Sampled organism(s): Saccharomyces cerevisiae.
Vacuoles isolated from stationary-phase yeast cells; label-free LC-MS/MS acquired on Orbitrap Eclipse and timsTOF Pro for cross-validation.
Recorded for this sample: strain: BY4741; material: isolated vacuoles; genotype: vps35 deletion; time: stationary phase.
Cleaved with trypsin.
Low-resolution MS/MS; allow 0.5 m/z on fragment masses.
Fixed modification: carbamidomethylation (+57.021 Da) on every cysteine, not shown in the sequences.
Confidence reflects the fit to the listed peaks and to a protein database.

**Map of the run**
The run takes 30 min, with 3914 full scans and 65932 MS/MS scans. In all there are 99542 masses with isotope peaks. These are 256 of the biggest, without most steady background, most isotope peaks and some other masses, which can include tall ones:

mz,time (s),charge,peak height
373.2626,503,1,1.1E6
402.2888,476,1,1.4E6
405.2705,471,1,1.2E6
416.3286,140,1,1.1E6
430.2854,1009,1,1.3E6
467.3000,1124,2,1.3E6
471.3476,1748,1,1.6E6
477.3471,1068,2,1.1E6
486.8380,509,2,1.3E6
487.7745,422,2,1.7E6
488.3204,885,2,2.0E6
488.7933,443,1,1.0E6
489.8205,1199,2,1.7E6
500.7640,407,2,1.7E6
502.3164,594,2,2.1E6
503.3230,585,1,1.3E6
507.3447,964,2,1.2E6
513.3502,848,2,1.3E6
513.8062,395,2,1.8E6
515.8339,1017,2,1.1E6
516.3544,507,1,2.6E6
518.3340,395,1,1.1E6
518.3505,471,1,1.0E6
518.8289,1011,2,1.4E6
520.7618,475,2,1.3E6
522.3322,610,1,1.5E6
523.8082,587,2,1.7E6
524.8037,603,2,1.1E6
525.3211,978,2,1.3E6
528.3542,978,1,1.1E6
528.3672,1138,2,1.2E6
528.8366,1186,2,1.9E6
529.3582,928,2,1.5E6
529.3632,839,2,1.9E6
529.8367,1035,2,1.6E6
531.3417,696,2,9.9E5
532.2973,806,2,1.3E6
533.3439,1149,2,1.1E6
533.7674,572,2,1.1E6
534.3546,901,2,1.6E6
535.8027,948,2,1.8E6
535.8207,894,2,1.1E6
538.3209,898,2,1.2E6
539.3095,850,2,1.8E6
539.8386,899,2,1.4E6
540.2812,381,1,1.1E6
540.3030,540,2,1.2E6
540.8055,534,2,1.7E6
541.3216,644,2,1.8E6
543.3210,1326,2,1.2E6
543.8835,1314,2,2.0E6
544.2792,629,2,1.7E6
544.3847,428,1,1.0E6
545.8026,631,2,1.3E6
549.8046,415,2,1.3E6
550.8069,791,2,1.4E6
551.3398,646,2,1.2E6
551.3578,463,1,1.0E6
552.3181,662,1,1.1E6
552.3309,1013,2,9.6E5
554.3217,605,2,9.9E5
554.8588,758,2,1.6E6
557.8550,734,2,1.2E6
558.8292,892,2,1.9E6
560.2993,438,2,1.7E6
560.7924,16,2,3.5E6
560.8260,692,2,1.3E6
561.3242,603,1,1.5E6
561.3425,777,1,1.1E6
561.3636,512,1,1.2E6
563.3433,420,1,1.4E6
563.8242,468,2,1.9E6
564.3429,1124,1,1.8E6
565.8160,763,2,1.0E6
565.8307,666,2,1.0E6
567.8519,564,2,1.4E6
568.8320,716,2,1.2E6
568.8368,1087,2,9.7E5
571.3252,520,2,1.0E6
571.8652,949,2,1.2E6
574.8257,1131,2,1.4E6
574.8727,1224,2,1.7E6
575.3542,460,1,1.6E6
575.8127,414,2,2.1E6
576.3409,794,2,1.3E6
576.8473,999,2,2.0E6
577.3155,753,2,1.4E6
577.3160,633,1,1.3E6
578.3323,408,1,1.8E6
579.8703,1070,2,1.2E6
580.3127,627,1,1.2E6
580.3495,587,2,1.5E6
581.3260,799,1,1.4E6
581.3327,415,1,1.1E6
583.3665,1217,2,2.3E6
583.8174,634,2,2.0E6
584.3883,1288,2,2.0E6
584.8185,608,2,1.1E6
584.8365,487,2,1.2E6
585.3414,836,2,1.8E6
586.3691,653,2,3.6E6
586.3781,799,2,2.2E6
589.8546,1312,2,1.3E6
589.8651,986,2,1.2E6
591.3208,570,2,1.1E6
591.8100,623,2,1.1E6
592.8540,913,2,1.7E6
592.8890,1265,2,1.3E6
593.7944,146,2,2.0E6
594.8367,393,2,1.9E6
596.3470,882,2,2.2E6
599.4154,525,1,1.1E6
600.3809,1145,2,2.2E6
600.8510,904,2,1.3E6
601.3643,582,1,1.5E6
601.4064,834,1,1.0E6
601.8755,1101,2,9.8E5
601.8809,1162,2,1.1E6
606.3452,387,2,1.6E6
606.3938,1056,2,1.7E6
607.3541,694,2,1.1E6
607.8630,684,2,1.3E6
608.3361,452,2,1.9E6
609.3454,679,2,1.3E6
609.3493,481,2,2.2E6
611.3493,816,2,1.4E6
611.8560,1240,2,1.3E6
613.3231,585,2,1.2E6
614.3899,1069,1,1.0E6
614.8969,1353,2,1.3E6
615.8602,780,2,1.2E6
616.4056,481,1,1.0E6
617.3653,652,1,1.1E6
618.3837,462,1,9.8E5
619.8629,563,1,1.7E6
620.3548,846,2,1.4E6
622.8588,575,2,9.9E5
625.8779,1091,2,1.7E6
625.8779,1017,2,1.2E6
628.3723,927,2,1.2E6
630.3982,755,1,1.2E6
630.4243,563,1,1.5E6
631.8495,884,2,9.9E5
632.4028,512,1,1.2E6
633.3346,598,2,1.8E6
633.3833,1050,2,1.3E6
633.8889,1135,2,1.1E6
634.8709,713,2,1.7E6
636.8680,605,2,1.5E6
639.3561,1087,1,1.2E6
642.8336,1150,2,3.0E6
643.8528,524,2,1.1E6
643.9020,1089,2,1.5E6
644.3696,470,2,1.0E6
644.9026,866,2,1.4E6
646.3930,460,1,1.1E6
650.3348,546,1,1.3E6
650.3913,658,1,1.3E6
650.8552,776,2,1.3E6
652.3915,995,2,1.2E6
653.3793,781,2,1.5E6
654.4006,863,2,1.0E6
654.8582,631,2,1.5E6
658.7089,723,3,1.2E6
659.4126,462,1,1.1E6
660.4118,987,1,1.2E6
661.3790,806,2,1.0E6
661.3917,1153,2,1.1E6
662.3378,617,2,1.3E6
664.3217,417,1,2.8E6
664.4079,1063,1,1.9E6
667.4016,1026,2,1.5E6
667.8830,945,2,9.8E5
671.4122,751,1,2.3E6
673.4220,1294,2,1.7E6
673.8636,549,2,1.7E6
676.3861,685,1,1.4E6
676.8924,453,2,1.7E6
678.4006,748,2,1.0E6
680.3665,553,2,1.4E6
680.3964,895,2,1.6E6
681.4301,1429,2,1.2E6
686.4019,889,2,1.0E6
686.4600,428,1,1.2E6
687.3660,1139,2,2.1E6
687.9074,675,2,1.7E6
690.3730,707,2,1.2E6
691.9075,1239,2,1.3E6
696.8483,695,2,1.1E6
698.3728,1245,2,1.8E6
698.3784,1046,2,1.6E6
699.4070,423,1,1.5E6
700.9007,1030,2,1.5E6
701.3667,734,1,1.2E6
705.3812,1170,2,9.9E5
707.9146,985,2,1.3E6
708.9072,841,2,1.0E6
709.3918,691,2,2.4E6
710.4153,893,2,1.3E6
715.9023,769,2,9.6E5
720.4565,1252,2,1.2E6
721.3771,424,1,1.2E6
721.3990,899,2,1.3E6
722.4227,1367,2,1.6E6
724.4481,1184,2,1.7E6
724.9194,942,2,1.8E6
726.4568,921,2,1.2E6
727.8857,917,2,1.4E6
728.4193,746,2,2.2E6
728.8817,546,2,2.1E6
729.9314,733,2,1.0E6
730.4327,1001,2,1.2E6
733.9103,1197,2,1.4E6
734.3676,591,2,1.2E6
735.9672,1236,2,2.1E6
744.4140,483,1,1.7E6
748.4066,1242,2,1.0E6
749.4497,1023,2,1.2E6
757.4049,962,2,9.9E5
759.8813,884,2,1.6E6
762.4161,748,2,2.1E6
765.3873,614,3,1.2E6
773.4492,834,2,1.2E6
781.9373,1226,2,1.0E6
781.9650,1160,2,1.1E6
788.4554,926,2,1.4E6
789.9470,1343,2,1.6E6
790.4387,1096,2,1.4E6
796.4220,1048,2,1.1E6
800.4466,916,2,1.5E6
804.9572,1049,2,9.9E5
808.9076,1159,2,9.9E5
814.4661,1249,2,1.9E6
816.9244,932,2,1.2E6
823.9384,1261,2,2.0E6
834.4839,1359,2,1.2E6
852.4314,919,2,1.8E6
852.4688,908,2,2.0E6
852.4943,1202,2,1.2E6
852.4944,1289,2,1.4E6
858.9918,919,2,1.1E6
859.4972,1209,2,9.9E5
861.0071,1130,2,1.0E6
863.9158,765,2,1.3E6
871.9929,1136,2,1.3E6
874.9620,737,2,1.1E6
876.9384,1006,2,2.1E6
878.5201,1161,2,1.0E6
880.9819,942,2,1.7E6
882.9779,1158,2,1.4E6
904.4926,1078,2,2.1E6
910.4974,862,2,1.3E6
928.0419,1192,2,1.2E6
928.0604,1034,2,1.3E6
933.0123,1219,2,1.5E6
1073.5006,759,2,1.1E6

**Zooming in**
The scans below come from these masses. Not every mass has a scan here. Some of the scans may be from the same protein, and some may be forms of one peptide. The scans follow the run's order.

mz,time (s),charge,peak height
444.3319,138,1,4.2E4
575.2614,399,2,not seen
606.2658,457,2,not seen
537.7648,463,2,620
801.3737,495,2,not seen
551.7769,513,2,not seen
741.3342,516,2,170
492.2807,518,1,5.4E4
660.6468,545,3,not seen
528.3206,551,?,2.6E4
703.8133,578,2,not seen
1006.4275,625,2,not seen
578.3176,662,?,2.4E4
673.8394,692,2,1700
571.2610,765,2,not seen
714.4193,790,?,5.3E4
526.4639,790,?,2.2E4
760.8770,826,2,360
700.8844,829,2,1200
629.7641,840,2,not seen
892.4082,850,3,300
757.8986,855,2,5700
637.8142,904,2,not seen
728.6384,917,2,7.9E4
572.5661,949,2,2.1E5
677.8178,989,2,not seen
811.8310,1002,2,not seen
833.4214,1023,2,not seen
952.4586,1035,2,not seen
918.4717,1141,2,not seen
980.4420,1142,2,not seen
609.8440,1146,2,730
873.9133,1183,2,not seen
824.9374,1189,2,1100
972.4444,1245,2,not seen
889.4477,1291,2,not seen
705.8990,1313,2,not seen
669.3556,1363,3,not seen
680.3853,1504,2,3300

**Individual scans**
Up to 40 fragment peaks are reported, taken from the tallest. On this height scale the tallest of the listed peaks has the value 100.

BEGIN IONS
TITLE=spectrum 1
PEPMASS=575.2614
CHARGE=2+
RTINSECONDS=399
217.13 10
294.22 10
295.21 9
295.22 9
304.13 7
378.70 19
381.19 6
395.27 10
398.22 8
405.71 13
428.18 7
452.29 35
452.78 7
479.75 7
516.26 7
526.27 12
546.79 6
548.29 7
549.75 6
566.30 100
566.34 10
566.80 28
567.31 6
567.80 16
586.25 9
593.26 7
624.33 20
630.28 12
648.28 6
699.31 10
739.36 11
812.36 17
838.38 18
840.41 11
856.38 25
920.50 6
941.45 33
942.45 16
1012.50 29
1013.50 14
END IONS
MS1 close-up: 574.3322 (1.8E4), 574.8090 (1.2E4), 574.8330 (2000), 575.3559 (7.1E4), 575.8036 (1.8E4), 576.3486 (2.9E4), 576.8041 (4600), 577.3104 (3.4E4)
Putative peptide: HATTDGDGTFK (0.99)
Fragment annotation:
ion	m/z
y2	294.22
y3	395.27
y4	452.29
y6	624.33
y7	739.36
y8	840.41
y9	941.45
y10	1012.50
b5	526.27
b9	856.38
b9-H2O	838.38
precursor-H2O 2+	566.30
y9 M+1	942.45
y10 M+1	1013.50

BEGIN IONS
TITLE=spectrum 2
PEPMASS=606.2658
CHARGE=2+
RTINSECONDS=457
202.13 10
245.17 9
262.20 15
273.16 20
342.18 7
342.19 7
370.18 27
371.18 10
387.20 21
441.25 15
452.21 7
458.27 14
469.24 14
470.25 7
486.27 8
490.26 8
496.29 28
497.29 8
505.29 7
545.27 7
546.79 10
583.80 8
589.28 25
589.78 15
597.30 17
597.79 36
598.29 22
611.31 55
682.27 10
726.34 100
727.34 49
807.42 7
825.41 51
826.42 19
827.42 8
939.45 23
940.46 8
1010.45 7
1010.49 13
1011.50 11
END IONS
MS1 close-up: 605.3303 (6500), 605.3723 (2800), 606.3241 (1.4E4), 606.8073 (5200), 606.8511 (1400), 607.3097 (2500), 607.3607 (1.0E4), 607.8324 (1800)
Putative peptide: SNANVDDAYSR (0.99)
Fragment annotation:
ion	m/z
y2	262.20
y4	496.29
y5	611.31
y6	726.34
y7	825.41
y8	939.45
y9	1010.49
b2	202.13
b3	273.16
b4	387.20
b5	486.27
y7-H2O	807.42
b4-NH3	370.18
b5-NH3	469.24
a5	458.27
a3 or y2-NH3	245.17
precursor-H2O 2+	597.30
b4-NH3 M+1	371.18
y4 M+1	497.29
y6 M+1	727.34
y7 M+1	826.42
y8 M+1	940.46

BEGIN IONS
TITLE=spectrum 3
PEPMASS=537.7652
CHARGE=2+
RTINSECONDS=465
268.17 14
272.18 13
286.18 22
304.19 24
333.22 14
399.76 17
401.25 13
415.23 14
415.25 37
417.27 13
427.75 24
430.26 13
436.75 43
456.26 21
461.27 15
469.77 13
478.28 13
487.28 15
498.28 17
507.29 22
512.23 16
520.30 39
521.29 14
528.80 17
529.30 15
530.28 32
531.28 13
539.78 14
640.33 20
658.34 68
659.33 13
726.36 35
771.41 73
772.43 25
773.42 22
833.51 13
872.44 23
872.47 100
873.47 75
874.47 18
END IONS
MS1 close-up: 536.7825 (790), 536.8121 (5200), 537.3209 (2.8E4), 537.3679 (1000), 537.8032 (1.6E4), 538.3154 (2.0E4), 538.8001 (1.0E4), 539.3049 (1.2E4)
Putative peptide: TTTLQDHMK (0.99)
Fragment annotation:
ion	m/z
y3	415.25
y4	530.28
y5	658.34
y6	771.41
y7	872.47
y7 2+	436.75
y8 2+	487.28
b3	304.19
b4	417.27
y4-H2O	512.23
y5-H2O	640.33
b3-H2O	286.18
precursor-H2O 2+	528.80
y4 M+1	531.28
y5 M+1	659.33
y6 M+1	772.43

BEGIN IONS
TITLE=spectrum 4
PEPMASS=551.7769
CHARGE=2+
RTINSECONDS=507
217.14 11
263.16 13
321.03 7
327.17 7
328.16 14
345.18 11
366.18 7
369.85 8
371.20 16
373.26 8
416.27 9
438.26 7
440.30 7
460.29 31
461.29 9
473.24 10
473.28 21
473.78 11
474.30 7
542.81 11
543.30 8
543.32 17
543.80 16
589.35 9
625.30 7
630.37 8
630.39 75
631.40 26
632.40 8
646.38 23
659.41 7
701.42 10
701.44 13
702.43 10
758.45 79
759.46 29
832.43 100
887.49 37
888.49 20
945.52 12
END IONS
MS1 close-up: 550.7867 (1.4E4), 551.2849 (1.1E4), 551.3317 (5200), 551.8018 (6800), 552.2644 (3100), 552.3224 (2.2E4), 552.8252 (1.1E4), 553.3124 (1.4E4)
Putative peptide: NTEGAGISTPR (0.99)
Fragment annotation:
ion	m/z
y3	373.26
y4	460.29
y6	630.39
y7	701.44
y8	758.45
y9	887.49
b3	345.18
b5	473.28
b3-H2O	327.17
b3-NH3	328.16
b7-H2O	625.30
precursor-H2O 2+	542.81
y4 M+1	461.29
y6 M+1	631.40
y8 M+1	759.46
y9 M+1	888.49

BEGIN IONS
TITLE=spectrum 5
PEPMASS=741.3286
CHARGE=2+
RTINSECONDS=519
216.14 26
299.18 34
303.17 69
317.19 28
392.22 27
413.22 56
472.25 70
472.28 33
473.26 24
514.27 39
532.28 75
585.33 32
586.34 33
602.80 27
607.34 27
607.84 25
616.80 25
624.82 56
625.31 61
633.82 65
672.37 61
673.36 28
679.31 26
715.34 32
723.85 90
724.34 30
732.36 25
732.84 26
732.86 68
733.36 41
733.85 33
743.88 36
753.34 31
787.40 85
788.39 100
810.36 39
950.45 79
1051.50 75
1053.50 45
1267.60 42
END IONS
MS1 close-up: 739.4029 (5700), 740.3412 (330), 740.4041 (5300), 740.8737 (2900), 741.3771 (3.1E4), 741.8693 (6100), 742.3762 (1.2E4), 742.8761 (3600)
Putative peptide: SQSQTYDSISHTQ (0.99)
Fragment annotation:
ion	m/z
y4	472.25
y5	585.33
y6	672.37
y7	787.40
y8	950.45
y9	1051.50
y11 2+	633.82
b2	216.14
b3	303.17
b5	532.28
b7	810.36
b4-H2O	413.22
b5-H2O	514.27
precursor-H2O 2+	732.36
y6 M+1	673.36

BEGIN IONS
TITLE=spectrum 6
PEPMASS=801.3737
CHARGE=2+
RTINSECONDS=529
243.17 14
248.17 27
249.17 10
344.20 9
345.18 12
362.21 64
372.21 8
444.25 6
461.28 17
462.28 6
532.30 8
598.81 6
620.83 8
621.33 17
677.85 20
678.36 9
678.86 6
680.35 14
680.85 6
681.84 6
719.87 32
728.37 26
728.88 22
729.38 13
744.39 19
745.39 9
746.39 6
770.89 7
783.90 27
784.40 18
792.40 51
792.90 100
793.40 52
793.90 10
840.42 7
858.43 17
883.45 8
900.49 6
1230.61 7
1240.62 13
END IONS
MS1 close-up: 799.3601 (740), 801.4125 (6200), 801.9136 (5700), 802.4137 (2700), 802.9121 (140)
Putative peptide: ELESQDRPDAVNTQ (0.99)
Fragment annotation:
ion	m/z
y2	248.17
y3	362.21
y4	461.28
y5	532.30
y7	744.39
y8	900.49
y11	1230.61
y12 2+	680.35
b2	243.17
b3	372.21
b7	858.43
b11	1240.62
b11 2+	620.83
b12 2+	677.85
y3-NH3	345.18
y4-NH3	444.25
y8-NH3	883.45
b7-H2O	840.42
a3 or y3-H2O	344.20
precursor-H2O 2+	792.40
y4 M+1	462.28
y7 M+1	745.39

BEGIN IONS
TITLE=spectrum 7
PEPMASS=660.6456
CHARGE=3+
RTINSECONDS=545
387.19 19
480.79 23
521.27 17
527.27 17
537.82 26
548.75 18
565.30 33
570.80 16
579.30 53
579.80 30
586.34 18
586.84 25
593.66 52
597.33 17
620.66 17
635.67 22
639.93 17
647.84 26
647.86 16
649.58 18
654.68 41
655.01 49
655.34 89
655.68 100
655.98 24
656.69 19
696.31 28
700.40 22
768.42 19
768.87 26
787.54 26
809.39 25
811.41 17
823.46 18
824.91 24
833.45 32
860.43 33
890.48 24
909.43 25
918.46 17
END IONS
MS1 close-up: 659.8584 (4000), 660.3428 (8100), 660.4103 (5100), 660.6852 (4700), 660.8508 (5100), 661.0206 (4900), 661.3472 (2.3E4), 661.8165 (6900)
Putative peptide: SNNEHNLPNHYTNLANK (0.99)
Fragment annotation:
ion	m/z
y7	823.46
y8 2+	480.79
y9 2+	537.82
y10 2+	586.34
y15 3+	593.66
b6	696.31
b7	809.39
b10 2+	579.30
b14 2+	824.91
b15 2+	860.43
y13 2+ or b13 2+	768.42
precursor-H2O 3+	655.01

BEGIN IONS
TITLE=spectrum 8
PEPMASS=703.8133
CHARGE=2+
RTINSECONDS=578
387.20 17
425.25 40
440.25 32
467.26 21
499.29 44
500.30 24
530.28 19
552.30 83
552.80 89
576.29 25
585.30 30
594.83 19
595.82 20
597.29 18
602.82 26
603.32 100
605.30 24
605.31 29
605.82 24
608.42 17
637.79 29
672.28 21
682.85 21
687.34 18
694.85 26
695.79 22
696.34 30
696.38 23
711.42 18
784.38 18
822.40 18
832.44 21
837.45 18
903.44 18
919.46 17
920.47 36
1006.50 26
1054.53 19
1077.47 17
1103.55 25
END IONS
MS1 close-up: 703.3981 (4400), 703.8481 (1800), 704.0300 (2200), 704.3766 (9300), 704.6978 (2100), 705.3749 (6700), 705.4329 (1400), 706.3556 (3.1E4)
Putative peptide: SDTPSSNLSYQAH (0.99)
Fragment annotation:
ion	m/z
y5	605.31
y7	832.44
y8	919.46
y9	1006.50
y10	1103.55
y10 2+	552.30
y11 2+	602.82
b7-NH3	672.28
b8-H2O	784.38
precursor-H2O 2+	694.85

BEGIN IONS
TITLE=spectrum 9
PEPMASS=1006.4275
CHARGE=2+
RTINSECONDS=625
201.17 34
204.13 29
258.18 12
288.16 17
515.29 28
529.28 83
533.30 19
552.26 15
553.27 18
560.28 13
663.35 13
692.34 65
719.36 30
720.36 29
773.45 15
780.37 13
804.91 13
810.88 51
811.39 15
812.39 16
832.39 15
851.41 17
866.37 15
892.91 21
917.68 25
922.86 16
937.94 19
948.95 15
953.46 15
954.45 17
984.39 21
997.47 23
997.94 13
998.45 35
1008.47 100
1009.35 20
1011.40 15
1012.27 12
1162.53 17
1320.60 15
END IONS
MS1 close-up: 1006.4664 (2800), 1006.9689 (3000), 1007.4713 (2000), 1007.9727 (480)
Putative peptide: DIYHYSAENEAGEQEEK (0.90)
Fragment annotation:
ion	m/z
y4	533.30
y6	719.36
y10	1162.53
y12	1320.60
y14 2+	810.88
y16 2+	948.95
b4	529.28
b5	692.34
y2-H2O	258.18
y4-H2O	515.29
y7-NH3	773.45
b7-H2O	832.39
a2	201.17
precursor-H2O 2+	997.47

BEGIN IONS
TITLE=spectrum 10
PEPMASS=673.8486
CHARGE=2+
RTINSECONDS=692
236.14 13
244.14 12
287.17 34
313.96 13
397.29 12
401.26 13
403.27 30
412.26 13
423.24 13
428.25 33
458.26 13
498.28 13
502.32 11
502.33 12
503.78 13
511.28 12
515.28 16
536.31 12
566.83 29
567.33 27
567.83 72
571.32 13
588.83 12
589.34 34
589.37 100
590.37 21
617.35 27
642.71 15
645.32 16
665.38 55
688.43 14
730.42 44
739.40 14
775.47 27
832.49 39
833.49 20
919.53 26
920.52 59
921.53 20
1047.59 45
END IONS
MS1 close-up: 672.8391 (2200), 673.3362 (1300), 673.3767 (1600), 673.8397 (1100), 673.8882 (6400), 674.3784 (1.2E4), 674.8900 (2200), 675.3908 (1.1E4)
Putative peptide: LGEGASGSVSVVER (0.99)
Fragment annotation:
ion	m/z
y3	403.27
y4	502.33
y5	589.37
y6	688.43
y7	775.47
y8	832.49
y9	919.53
y11	1047.59
y12 2+	588.83
y13 2+	617.35
b5	428.25
b6	515.28
y2-NH3	287.17
y5-H2O	571.32
b6-NH3	498.28
y5 M+1	590.37
y8 M+1	833.49

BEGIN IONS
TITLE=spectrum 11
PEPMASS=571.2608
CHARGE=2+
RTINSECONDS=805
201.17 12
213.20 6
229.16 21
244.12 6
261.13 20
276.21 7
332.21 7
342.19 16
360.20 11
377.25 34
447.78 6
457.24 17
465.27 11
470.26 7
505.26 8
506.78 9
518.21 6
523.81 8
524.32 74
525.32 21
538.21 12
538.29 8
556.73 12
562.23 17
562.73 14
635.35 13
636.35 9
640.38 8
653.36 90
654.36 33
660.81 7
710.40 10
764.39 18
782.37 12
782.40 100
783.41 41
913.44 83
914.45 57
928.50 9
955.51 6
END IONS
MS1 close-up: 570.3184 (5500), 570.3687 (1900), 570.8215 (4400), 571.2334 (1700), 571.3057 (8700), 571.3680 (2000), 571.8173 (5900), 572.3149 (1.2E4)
Putative peptide: EVMEEFTTR (0.99)
Fragment annotation:
ion	m/z
y2	276.21
y3	377.25
y4	524.32
y5	653.36
y6	782.40
y7	913.44
y7 2+	457.24
y8 2+	506.78
b2	229.16
b3	360.20
y5-H2O	635.35
y6-H2O	764.39
b3-H2O	342.19
a2	201.17
a3	332.21
precursor-H2O 2+	562.23
y4 M+1	525.32
y5 M+1	654.36
y6 M+1	783.41
y7 M+1	914.45

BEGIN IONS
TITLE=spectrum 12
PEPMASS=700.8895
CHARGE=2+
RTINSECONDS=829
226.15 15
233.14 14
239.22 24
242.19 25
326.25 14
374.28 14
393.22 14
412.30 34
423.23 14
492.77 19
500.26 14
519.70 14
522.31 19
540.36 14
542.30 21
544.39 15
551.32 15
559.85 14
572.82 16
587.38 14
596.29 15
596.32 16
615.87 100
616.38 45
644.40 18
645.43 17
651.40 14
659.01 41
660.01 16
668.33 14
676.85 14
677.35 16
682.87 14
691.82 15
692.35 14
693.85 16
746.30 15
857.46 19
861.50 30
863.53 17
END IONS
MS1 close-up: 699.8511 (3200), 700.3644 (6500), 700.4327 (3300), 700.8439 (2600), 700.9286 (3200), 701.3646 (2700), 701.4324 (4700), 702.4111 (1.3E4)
Putative peptide: VALQQSETAVNKL (0.99)
Fragment annotation:
ion	m/z
y3	374.28
y5	544.39
y6	645.43
y8	861.50
y11 2+	615.87
y12 2+	651.40
b4	412.30
b5	540.36
b8	857.46
y2-H2O	242.19
b5-H2O	522.31
precursor-H2O 2+	691.82

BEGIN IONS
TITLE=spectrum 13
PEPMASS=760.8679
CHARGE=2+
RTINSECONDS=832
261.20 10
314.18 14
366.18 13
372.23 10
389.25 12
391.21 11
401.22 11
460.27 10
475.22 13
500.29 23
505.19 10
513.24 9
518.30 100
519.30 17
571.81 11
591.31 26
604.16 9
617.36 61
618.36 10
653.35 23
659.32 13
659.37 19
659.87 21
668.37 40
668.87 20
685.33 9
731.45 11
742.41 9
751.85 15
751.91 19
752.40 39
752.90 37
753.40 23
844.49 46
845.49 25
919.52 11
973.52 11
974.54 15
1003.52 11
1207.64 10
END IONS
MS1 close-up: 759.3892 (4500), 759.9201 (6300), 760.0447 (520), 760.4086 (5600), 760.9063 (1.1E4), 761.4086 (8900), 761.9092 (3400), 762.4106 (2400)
Putative peptide: GQQSFENIVEQNK (0.99)
Fragment annotation:
ion	m/z
y2	261.20
y3	389.25
y4	518.30
y5	617.36
y7	844.49
y8	973.52
y10	1207.64
y11 2+	668.37
b3	314.18
b4	401.22
b9	1003.52
y3-NH3	372.23
y4-H2O	500.29
b6-H2O	659.32
precursor-H2O 2+	751.91
y4 M+1	519.30
y5 M+1	618.36
y7 M+1	845.49

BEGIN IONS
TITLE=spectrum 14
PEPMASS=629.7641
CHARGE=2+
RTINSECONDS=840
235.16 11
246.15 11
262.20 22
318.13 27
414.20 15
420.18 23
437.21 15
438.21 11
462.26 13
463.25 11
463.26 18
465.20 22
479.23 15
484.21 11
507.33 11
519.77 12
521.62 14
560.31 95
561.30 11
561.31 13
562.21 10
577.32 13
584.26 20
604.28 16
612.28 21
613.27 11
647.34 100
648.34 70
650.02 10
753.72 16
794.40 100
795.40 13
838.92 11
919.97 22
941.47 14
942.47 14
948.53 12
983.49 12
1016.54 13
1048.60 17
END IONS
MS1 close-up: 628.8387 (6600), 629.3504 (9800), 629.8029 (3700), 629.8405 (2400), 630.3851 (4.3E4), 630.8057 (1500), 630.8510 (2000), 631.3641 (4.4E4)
Putative peptide: DSDFFSPSNDK (0.99)
Fragment annotation:
ion	m/z
y2	262.20
y4	463.26
y5	560.31
y6	647.34
y7	794.40
y8	941.47
b3	318.13
b4	465.20
b5	612.28
a4	437.21
a5	584.26
y5 M+1	561.30
y7 M+1	795.40

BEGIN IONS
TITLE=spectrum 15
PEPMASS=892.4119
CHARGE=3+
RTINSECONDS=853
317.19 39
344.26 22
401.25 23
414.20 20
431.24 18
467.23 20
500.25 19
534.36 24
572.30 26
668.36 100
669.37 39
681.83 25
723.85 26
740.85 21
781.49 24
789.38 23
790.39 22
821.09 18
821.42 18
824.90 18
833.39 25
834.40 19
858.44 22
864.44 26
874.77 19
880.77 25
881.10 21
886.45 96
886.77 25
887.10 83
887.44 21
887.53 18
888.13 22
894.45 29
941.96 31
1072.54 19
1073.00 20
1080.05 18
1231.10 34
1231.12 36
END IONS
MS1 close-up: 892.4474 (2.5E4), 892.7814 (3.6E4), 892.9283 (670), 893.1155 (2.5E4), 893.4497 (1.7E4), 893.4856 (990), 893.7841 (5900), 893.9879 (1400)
Putative peptide: SQSQTYDSISHTQNSPFVPYSSSK (0.90)
Fragment annotation:
ion	m/z
y6	668.36
y19 2+	1073.00
y22 3+	821.09
b4	431.24
b14 2+	789.38
b4-NH3	414.20
y16-H2O 2+ or b16 2+	881.10
precursor-H2O 3+	886.45
y6 M+1	669.37

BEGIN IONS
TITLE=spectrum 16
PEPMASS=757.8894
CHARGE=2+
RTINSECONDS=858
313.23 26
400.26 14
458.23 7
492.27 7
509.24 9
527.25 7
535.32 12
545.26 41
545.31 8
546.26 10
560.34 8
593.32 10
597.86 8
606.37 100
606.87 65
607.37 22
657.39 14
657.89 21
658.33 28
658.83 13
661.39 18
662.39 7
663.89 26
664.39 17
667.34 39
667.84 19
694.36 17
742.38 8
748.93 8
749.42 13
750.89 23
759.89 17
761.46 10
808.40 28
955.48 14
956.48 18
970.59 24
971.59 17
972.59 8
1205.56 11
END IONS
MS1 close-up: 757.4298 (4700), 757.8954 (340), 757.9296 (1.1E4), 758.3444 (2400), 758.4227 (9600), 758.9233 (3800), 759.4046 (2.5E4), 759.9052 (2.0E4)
Putative peptide: TSDPGSPLVTGIDQK (0.90)
Fragment annotation:
ion	m/z
y5	560.34
y6	661.39
y9	970.59
y12 2+	606.37
y13 2+	663.89
b5	458.23
b6	545.26
b10	955.48
y7-H2O	742.38
b6-H2O	527.25
precursor-H2O 2+	748.93
y6 M+1	662.39
y9 M+1	971.59

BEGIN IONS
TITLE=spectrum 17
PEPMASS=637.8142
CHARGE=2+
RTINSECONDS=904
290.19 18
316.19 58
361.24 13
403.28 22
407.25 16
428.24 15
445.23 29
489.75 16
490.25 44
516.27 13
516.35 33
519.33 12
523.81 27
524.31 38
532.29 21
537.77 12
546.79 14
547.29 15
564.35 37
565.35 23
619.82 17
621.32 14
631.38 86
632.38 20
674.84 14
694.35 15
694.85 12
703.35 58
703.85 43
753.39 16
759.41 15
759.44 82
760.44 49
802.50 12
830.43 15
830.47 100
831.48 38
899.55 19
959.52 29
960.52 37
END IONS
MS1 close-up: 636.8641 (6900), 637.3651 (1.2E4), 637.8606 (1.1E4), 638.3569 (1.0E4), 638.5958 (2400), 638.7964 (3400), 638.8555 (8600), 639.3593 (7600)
Putative peptide: DSLEAQDIIDR (0.99)
Fragment annotation:
ion	m/z
y2	290.19
y3	403.28
y4	516.35
y5	631.38
y6	759.44
y7	830.47
y8	959.52
b3	316.19
b4	445.23
y5 M+1	632.38
y6 M+1	760.44
y7 M+1	831.48

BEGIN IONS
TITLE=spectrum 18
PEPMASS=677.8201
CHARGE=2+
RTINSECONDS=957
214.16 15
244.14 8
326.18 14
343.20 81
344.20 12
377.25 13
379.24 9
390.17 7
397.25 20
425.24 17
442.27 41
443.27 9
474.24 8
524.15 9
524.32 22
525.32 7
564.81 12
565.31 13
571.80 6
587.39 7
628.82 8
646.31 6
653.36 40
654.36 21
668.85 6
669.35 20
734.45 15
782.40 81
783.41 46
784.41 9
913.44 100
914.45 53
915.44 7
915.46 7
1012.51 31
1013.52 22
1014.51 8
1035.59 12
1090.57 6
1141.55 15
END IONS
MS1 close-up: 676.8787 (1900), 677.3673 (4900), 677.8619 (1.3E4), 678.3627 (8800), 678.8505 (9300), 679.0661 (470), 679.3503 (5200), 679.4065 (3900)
Compared with scan 11, this peptide measures about 213.12 Da heavier. Shared peaks include that scan's y3, y4, y5, y6 and y7. Shifted by that mass: that scan's b2 to 442.27 (b4 here).
Putative peptide: VNEVMEEFTTR (0.99)
Fragment annotation:
ion	m/z
y3	377.25
y4	524.32
y5	653.36
y6	782.40
y7	913.44
y8	1012.51
y9	1141.55
b2	214.16
b3	343.20
b4	442.27
b3-NH3	326.18
b4-NH3	425.24
precursor-H2O 2+	668.85
b4 M+1	443.27
y4 M+1	525.32
y5 M+1	654.36
y6 M+1	783.41
y7 M+1	914.45
y8 M+1	1013.52

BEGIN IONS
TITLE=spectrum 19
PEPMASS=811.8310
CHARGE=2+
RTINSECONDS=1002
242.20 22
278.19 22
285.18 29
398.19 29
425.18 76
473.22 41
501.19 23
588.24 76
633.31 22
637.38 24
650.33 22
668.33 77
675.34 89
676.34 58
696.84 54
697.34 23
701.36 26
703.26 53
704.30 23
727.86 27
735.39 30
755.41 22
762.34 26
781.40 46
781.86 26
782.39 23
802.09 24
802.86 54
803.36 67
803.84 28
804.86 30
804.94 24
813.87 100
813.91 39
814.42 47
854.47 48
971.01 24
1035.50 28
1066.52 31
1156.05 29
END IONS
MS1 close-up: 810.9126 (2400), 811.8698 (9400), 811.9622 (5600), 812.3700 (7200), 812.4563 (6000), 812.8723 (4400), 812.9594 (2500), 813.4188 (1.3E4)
Putative peptide: DDGHYDWMDLNGGK (0.90)
Fragment annotation:
ion	m/z
y9	1035.50
y11 2+	668.33
y12 2+	696.84
b4	425.18
b5	588.24
b6	703.26
precursor-H2O 2+	802.86
b6 M+1	704.30

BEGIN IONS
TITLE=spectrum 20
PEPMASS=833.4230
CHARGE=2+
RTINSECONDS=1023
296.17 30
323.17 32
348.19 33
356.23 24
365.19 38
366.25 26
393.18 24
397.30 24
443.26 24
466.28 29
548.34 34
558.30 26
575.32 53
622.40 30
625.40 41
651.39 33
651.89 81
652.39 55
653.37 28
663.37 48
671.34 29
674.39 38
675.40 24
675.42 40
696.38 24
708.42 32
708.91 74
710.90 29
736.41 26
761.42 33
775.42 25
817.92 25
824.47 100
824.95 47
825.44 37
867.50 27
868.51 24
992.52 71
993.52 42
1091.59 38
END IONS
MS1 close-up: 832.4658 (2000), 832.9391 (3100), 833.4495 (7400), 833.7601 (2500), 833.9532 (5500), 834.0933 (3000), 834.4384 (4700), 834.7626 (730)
Putative peptide: YSNPLVTEVDSSNLK (0.99)
Fragment annotation:
ion	m/z
y5	548.34
y6	663.37
y9	992.52
y10	1091.59
y12 2+	651.39
y13 2+	708.42
b3	365.19
b5	575.32
b6	674.39
b7	775.42
y3-H2O	356.23
y4-H2O	443.26
b3-NH3	348.19
b5-NH3	558.30
precursor-H2O 2+	824.47
y9 M+1	993.52

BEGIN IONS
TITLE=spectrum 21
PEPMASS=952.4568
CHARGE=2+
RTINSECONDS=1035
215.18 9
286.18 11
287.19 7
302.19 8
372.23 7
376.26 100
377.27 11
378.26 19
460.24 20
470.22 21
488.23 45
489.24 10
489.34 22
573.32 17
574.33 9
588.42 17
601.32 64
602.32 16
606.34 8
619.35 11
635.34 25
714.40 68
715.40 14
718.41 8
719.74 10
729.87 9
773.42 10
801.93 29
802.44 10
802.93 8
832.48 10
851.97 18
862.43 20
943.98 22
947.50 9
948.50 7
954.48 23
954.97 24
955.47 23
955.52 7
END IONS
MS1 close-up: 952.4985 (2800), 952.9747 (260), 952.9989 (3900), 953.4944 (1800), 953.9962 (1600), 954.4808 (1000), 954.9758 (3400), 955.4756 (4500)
Putative peptide: SDVGELIDQDDEVITQK (0.99)
Fragment annotation:
ion	m/z
y3	376.26
y4	489.34
y5	588.42
y7	832.48
y8	947.50
y13 2+	773.42
y14 2+	801.93
b3	302.19
b5	488.23
b6	601.32
b7	714.40
b5-H2O	470.22
a5	460.24
a6	573.32
y3 M+1	377.27
b6 M+1	602.32
b7 M+1	715.40

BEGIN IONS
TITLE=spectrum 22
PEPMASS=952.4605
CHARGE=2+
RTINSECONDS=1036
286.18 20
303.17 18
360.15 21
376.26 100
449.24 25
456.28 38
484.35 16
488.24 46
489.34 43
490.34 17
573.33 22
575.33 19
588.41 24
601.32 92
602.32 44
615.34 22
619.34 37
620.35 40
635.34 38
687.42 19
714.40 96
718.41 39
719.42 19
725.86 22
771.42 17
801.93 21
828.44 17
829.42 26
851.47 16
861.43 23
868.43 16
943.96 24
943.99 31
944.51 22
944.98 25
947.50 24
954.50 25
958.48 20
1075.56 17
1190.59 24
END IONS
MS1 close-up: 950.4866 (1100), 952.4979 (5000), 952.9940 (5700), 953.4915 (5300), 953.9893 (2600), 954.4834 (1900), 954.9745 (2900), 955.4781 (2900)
Same precursor as scan 21 and at about the same time. Recurring here: that scan's b5, b6, b7, y3, y4, y5, y8 and y14 2+.
Putative peptide: SDVGELIDQDDEVITQK (0.99)
Fragment annotation:
ion	m/z
y3	376.26
y4	489.34
y5	588.41
y8	947.50
y9	1075.56
y10	1190.59
y14 2+	801.93
y15 2+	851.47
b5	488.24
b6	601.32
b7	714.40
b8	829.42
a6	573.33
y4 M+1	490.34
b6 M+1	602.32

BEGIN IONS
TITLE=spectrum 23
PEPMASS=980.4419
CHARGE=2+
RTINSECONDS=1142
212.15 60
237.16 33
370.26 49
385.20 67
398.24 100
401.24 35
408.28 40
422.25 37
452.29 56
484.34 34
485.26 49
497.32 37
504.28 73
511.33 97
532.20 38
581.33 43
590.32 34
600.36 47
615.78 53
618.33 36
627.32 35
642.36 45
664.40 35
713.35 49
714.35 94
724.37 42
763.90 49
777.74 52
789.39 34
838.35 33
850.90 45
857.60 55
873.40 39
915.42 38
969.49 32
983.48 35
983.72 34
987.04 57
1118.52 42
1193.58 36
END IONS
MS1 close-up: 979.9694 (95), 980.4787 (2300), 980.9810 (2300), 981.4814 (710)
Putative peptide: PNSVISEDYLEPMM(ox)YR (0.50) or PNSVISEDYLEPM(ox)MYR (0.25)
The doubt is over which residue is modified.
Fragment annotation (first sequence):
ion	m/z
y3	485.26
y5	713.35
y8	1118.52
b2	212.15
b4	398.24
b5	511.33
b6-NH3	581.33
a4	370.26

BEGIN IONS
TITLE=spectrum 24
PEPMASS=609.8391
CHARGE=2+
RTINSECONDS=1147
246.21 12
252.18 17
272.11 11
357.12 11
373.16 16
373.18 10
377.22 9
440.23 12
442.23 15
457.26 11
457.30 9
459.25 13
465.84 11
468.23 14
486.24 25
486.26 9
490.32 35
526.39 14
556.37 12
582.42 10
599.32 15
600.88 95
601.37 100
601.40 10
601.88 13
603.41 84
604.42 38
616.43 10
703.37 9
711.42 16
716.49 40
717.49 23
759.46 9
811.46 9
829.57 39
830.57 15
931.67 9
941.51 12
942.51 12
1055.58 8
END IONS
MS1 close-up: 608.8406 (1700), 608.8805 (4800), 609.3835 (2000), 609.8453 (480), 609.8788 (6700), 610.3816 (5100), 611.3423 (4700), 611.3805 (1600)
Putative peptide: QCTLLLTELK (0.99)
Fragment annotation:
ion	m/z
y4	490.32
y5	603.41
y6	716.49
y7	829.57
y8 2+	465.84
b5	616.43
b2-NH3	272.11
b3-NH3	373.16
b4-NH3	486.24
b5-NH3	599.32
b6-H2O	711.42
b8-H2O	941.51
b8-NH3	942.51
b9-NH3	1055.58
precursor-H2O 2+	600.88
y5 M+1	604.42
y6 M+1	717.49

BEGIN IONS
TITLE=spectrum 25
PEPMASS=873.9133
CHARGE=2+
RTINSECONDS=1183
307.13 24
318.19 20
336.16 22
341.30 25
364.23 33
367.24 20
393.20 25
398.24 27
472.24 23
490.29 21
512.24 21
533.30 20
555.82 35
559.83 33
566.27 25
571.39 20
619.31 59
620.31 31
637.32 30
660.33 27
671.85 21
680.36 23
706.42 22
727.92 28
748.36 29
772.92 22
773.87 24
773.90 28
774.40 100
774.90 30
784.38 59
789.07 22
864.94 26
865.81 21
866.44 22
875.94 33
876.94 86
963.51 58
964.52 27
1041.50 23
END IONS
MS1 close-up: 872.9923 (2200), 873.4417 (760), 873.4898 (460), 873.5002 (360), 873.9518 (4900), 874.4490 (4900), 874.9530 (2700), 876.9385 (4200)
Putative peptide: SIYGDTFPDENFTLK (0.90)
Fragment annotation:
ion	m/z
y7	866.44
y8	963.51
y9 2+	555.82
y13 2+	773.90
b3	364.23
b6	637.32
b7	784.38
y4-H2O	490.29
b6-H2O	619.31
a3	336.16
a4	393.20
precursor-H2O 2+	864.94
b6-H2O M+1	620.31
y8 M+1	964.52

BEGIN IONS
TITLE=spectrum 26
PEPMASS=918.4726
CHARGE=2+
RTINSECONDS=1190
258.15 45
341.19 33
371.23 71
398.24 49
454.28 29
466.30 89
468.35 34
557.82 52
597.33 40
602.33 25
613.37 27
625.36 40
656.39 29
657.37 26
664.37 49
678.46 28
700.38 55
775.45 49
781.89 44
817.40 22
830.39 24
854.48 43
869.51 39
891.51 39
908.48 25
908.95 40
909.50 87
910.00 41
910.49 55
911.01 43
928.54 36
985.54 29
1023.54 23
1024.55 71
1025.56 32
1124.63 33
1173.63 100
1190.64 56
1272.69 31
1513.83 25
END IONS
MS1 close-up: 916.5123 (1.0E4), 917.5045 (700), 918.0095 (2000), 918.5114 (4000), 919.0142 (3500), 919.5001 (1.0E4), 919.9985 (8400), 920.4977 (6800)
Putative peptide: QEIIETVANNVVEYSK (0.25)
Fragment annotation:
ion	m/z
y5	625.36
y9	1023.54
y15 2+	854.48
b2	258.15
b3	371.23
b5	613.37
b4-H2O	466.30
precursor-H2O 2+	909.50

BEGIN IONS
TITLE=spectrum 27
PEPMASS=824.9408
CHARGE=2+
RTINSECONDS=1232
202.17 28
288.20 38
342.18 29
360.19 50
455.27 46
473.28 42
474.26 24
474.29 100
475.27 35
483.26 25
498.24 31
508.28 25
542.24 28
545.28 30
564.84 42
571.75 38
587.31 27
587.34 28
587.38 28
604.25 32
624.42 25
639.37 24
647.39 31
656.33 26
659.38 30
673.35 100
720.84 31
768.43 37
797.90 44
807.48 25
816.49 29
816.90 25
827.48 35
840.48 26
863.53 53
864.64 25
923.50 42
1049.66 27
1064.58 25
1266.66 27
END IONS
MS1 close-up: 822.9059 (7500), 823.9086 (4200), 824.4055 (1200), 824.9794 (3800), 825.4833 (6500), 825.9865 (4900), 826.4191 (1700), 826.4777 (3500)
Putative peptide: GQSSIEAIYILEPTK (0.90)
Fragment annotation:
ion	m/z
y4	474.29
y5	587.34
y7	863.53
b4	360.19
b5	473.28
b7	673.35
b4-H2O	342.18
b5-H2O	455.27
b7-NH3	656.33
b8-H2O	768.43
y4 M+1	475.27
y7 M+1	864.64

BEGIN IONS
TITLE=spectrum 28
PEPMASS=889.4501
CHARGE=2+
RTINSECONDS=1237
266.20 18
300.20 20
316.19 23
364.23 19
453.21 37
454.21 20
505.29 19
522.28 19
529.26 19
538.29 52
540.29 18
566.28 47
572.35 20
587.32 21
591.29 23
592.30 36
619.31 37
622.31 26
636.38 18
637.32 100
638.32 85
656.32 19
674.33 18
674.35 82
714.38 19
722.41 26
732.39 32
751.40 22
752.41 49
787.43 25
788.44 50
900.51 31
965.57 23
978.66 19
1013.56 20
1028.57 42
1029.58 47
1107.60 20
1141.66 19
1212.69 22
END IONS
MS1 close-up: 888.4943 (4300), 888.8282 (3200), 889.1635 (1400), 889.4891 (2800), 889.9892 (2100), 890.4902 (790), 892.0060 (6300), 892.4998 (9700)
Putative peptide: SYSDLAIQLISSTDHK (0.99)
Fragment annotation:
ion	m/z
y5	587.32
y6	674.35
y7	787.43
y8	900.51
y9	1028.57
y10	1141.66
y11	1212.69
b4	453.21
b5	566.28
b6	637.32
y2-H2O	266.20
y6-H2O	656.32
b6-H2O	619.31
b7-H2O	732.39
a5	538.29
a7	722.41

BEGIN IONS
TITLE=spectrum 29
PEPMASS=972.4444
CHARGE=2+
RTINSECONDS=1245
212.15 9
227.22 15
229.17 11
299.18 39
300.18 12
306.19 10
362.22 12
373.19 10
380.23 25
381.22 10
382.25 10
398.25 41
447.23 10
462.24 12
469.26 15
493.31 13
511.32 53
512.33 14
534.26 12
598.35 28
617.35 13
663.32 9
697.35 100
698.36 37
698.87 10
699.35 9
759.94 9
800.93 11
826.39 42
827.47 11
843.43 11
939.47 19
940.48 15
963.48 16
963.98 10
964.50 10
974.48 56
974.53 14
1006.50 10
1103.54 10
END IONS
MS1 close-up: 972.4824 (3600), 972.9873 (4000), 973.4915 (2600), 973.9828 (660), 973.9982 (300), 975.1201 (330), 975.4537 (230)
Putative peptide: PNSVISEDYLEPMMYR (0.99)
Fragment annotation:
ion	m/z
y3	469.26
y5	697.35
y6	826.39
y7	939.47
b2	212.15
b3	299.18
b4	398.25
b5	511.32
b6	598.35
b4-H2O	380.23
b5-H2O	493.31
precursor-H2O 2+	963.48
b5 M+1	512.33
y5 M+1	698.36
y6 M+1	827.47

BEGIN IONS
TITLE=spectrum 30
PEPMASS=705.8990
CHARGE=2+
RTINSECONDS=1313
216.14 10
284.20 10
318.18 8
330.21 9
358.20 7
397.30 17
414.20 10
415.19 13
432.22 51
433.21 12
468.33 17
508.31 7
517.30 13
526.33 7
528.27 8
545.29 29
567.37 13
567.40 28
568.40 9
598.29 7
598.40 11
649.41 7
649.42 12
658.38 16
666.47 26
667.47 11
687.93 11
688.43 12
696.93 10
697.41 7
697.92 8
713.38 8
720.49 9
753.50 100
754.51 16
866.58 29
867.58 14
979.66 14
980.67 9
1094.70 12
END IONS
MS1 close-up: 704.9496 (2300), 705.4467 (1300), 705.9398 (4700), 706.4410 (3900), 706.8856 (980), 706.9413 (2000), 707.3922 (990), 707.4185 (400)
Putative peptide: NTTDLLSVVAHLK (0.99)
Fragment annotation:
ion	m/z
y3	397.30
y4	468.33
y5	567.40
y6	666.47
y7	753.50
y8	866.58
y9	979.66
y10	1094.70
y11 2+	598.40
b2	216.14
b4	432.22
b5	545.29
b6	658.38
y6-NH3	649.41
b4-H2O	414.20
b4-NH3	415.19
b5-NH3	528.27
a5	517.30
precursor-H2O 2+	696.93
b4 M+1	433.21
y5 M+1	568.40
y6 M+1	667.47
y7 M+1	754.51
y8 M+1	867.58
y9 M+1	980.67

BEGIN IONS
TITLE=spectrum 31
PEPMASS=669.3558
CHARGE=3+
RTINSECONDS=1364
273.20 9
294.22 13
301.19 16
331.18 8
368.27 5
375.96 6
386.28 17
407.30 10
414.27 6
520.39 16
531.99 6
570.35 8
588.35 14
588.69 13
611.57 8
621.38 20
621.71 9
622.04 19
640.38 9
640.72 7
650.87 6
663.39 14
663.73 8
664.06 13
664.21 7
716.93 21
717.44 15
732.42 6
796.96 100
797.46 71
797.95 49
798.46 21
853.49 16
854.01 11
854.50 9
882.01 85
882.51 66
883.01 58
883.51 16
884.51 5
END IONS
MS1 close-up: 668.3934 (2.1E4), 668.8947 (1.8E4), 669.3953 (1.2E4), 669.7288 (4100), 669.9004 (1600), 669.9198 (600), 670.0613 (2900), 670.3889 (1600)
Putative peptide: SGVGICATCVLRPDLLFK (0.90)
Fragment annotation:
ion	m/z
y2	294.22
y3	407.30
y4	520.39
y6	732.42
y12 2+	716.93
y13 2+	796.96
y13 3+	531.99
y14 2+	853.49
y15 2+	882.01
y15 3+	588.35
y17 3+	640.38
b4	301.19
b5	414.27
a4	273.20
a5	386.28
precursor-H2O 3+	663.39

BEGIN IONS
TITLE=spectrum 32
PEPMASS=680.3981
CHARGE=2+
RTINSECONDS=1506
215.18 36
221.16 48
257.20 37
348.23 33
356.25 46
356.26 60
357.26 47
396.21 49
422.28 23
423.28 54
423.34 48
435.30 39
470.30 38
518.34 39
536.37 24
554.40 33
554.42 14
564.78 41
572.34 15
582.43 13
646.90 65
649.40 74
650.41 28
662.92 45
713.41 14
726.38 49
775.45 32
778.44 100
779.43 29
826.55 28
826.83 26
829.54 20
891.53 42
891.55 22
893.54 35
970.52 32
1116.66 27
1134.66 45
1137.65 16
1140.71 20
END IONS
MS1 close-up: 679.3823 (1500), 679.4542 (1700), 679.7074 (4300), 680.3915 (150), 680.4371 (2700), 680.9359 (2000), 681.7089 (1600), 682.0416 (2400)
Putative peptide: LIEIIENIFQK (0.98)
Fragment annotation:
ion	m/z
y3	422.28
y5	649.40
y6	778.44
y7	891.53
b3	356.26
b5	582.43
y2-H2O	257.20
y9-NH3	1116.66
a5	554.42
y5 M+1	650.41
y6 M+1	779.43

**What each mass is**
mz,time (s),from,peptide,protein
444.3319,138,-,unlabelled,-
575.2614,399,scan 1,HATTDGDGTFK,MPS2
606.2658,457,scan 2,SNANVDDAYSR,MPS2
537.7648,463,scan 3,TTTLQDHMK,TPS2
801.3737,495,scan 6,ELESQDRPDAVNTQ,PUF3
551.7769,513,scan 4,NTEGAGISTPR,MPS2
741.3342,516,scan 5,SQSQTYDSISHTQ,YCK3
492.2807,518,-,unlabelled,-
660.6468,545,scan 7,SNNEHNLPNHYTNLANK,YCK3
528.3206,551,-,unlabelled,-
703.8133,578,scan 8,SDTPSSNLSYQAH,RTK1
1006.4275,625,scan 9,DIYHYSAENEAGEQEEK,SEC1
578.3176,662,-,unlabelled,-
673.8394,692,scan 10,LGEGASGSVSVVER,RTK1
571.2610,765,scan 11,EVMEEFTTR,TPS2
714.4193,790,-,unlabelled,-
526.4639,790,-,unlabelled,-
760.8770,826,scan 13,GQQSFENIVEQNK,BOS1
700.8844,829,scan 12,VALQQSETAVNKL,NNF2
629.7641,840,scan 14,DSDFFSPSNDK,NNF2
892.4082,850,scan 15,SQSQTYDSISHTQNSPFVPYSSSK,YCK3
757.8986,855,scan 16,TSDPGSPLVTGIDQK,MPS2
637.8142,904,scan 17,DSLEAQDIIDR,APL2
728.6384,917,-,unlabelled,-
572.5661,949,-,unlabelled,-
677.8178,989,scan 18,VNEVMEEFTTR,TPS2
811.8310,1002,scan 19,DDGHYDWMDLNGGK,YCK3
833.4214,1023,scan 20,YSNPLVTEVDSSNLK,EPS1
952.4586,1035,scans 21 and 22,SDVGELIDQDDEVITQK,CPR2
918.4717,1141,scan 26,QEIIETVANNVVEYSK (only a guess),"PUF3, if the peptide is right"
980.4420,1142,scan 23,PNSVISEDYLEPMM(ox)YR (uncertain),"GPI17, if the peptide is right"
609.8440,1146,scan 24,QCTLLLTELK,APL2
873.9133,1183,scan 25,SIYGDTFPDENFTLK,CPR2
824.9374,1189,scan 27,GQSSIEAIYILEPTK,SEC1
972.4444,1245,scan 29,PNSVISEDYLEPMMYR,GPI17
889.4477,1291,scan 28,SYSDLAIQLISSTDHK,EPS1
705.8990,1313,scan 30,NTTDLLSVVAHLK,SEC1
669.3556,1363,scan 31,SGVGICATCVLRPDLLFK,-
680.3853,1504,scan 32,LIEIIENIFQK,MPS2

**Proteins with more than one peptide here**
- Scans 1, 2, 4, 16 and 32: 5 peptides of Monopolar spindle protein 2 (MPS2, P53159). These scans cover residues 34-44, 133-143, 227-241, 285-295 and 373-383 of its 387 residues.
- Scans 3, 11 and 18: 3 peptides of Trehalose-phosphatase (TPS2, P31688). These scans cover residues 107-115 and 668-678 of its 896 residues.
- Scans 5, 7, 15 and 19: 4 peptides of Casein kinase I homolog 3 (YCK3, P39962). These scans cover residues 326-339, 439-462 and 468-484 of its 524 residues.
- Scans 8 and 10: 2 peptides of Probable serine/threonine-protein kinase RTK1 (RTK1, Q12100). These scans cover residues 178-190 and 308-321 of its 620 residues.
- Scans 9, 27 and 30: 3 peptides of Protein transport protein SEC1 (SEC1, P30619). These scans cover residues 65-79, 282-298 and 347-359 of its 724 residues.
- Scans 12 and 14: 2 peptides of Protein NNF2 (NNF2, P53253). These scans cover residues 432-442 and 781-793 of its 936 residues.
- Scans 17 and 24: 2 peptides of AP-1 complex subunit beta-1 (APL2, P36000). These scans cover residues 247-257 and 365-374 of its 726 residues.
- Scans 20 and 28: 2 peptides of ER-retained PMA1-suppressing protein 1 (EPS1, P40557). These scans cover residues 444-458 and 467-482 of its 701 residues.
- Scans 21, 22 and 25: 2 peptides of Peptidyl-prolyl cis-trans isomerase B (CPR2, P23285). These scans cover residues 21-37 and 110-124 of its 205 residues.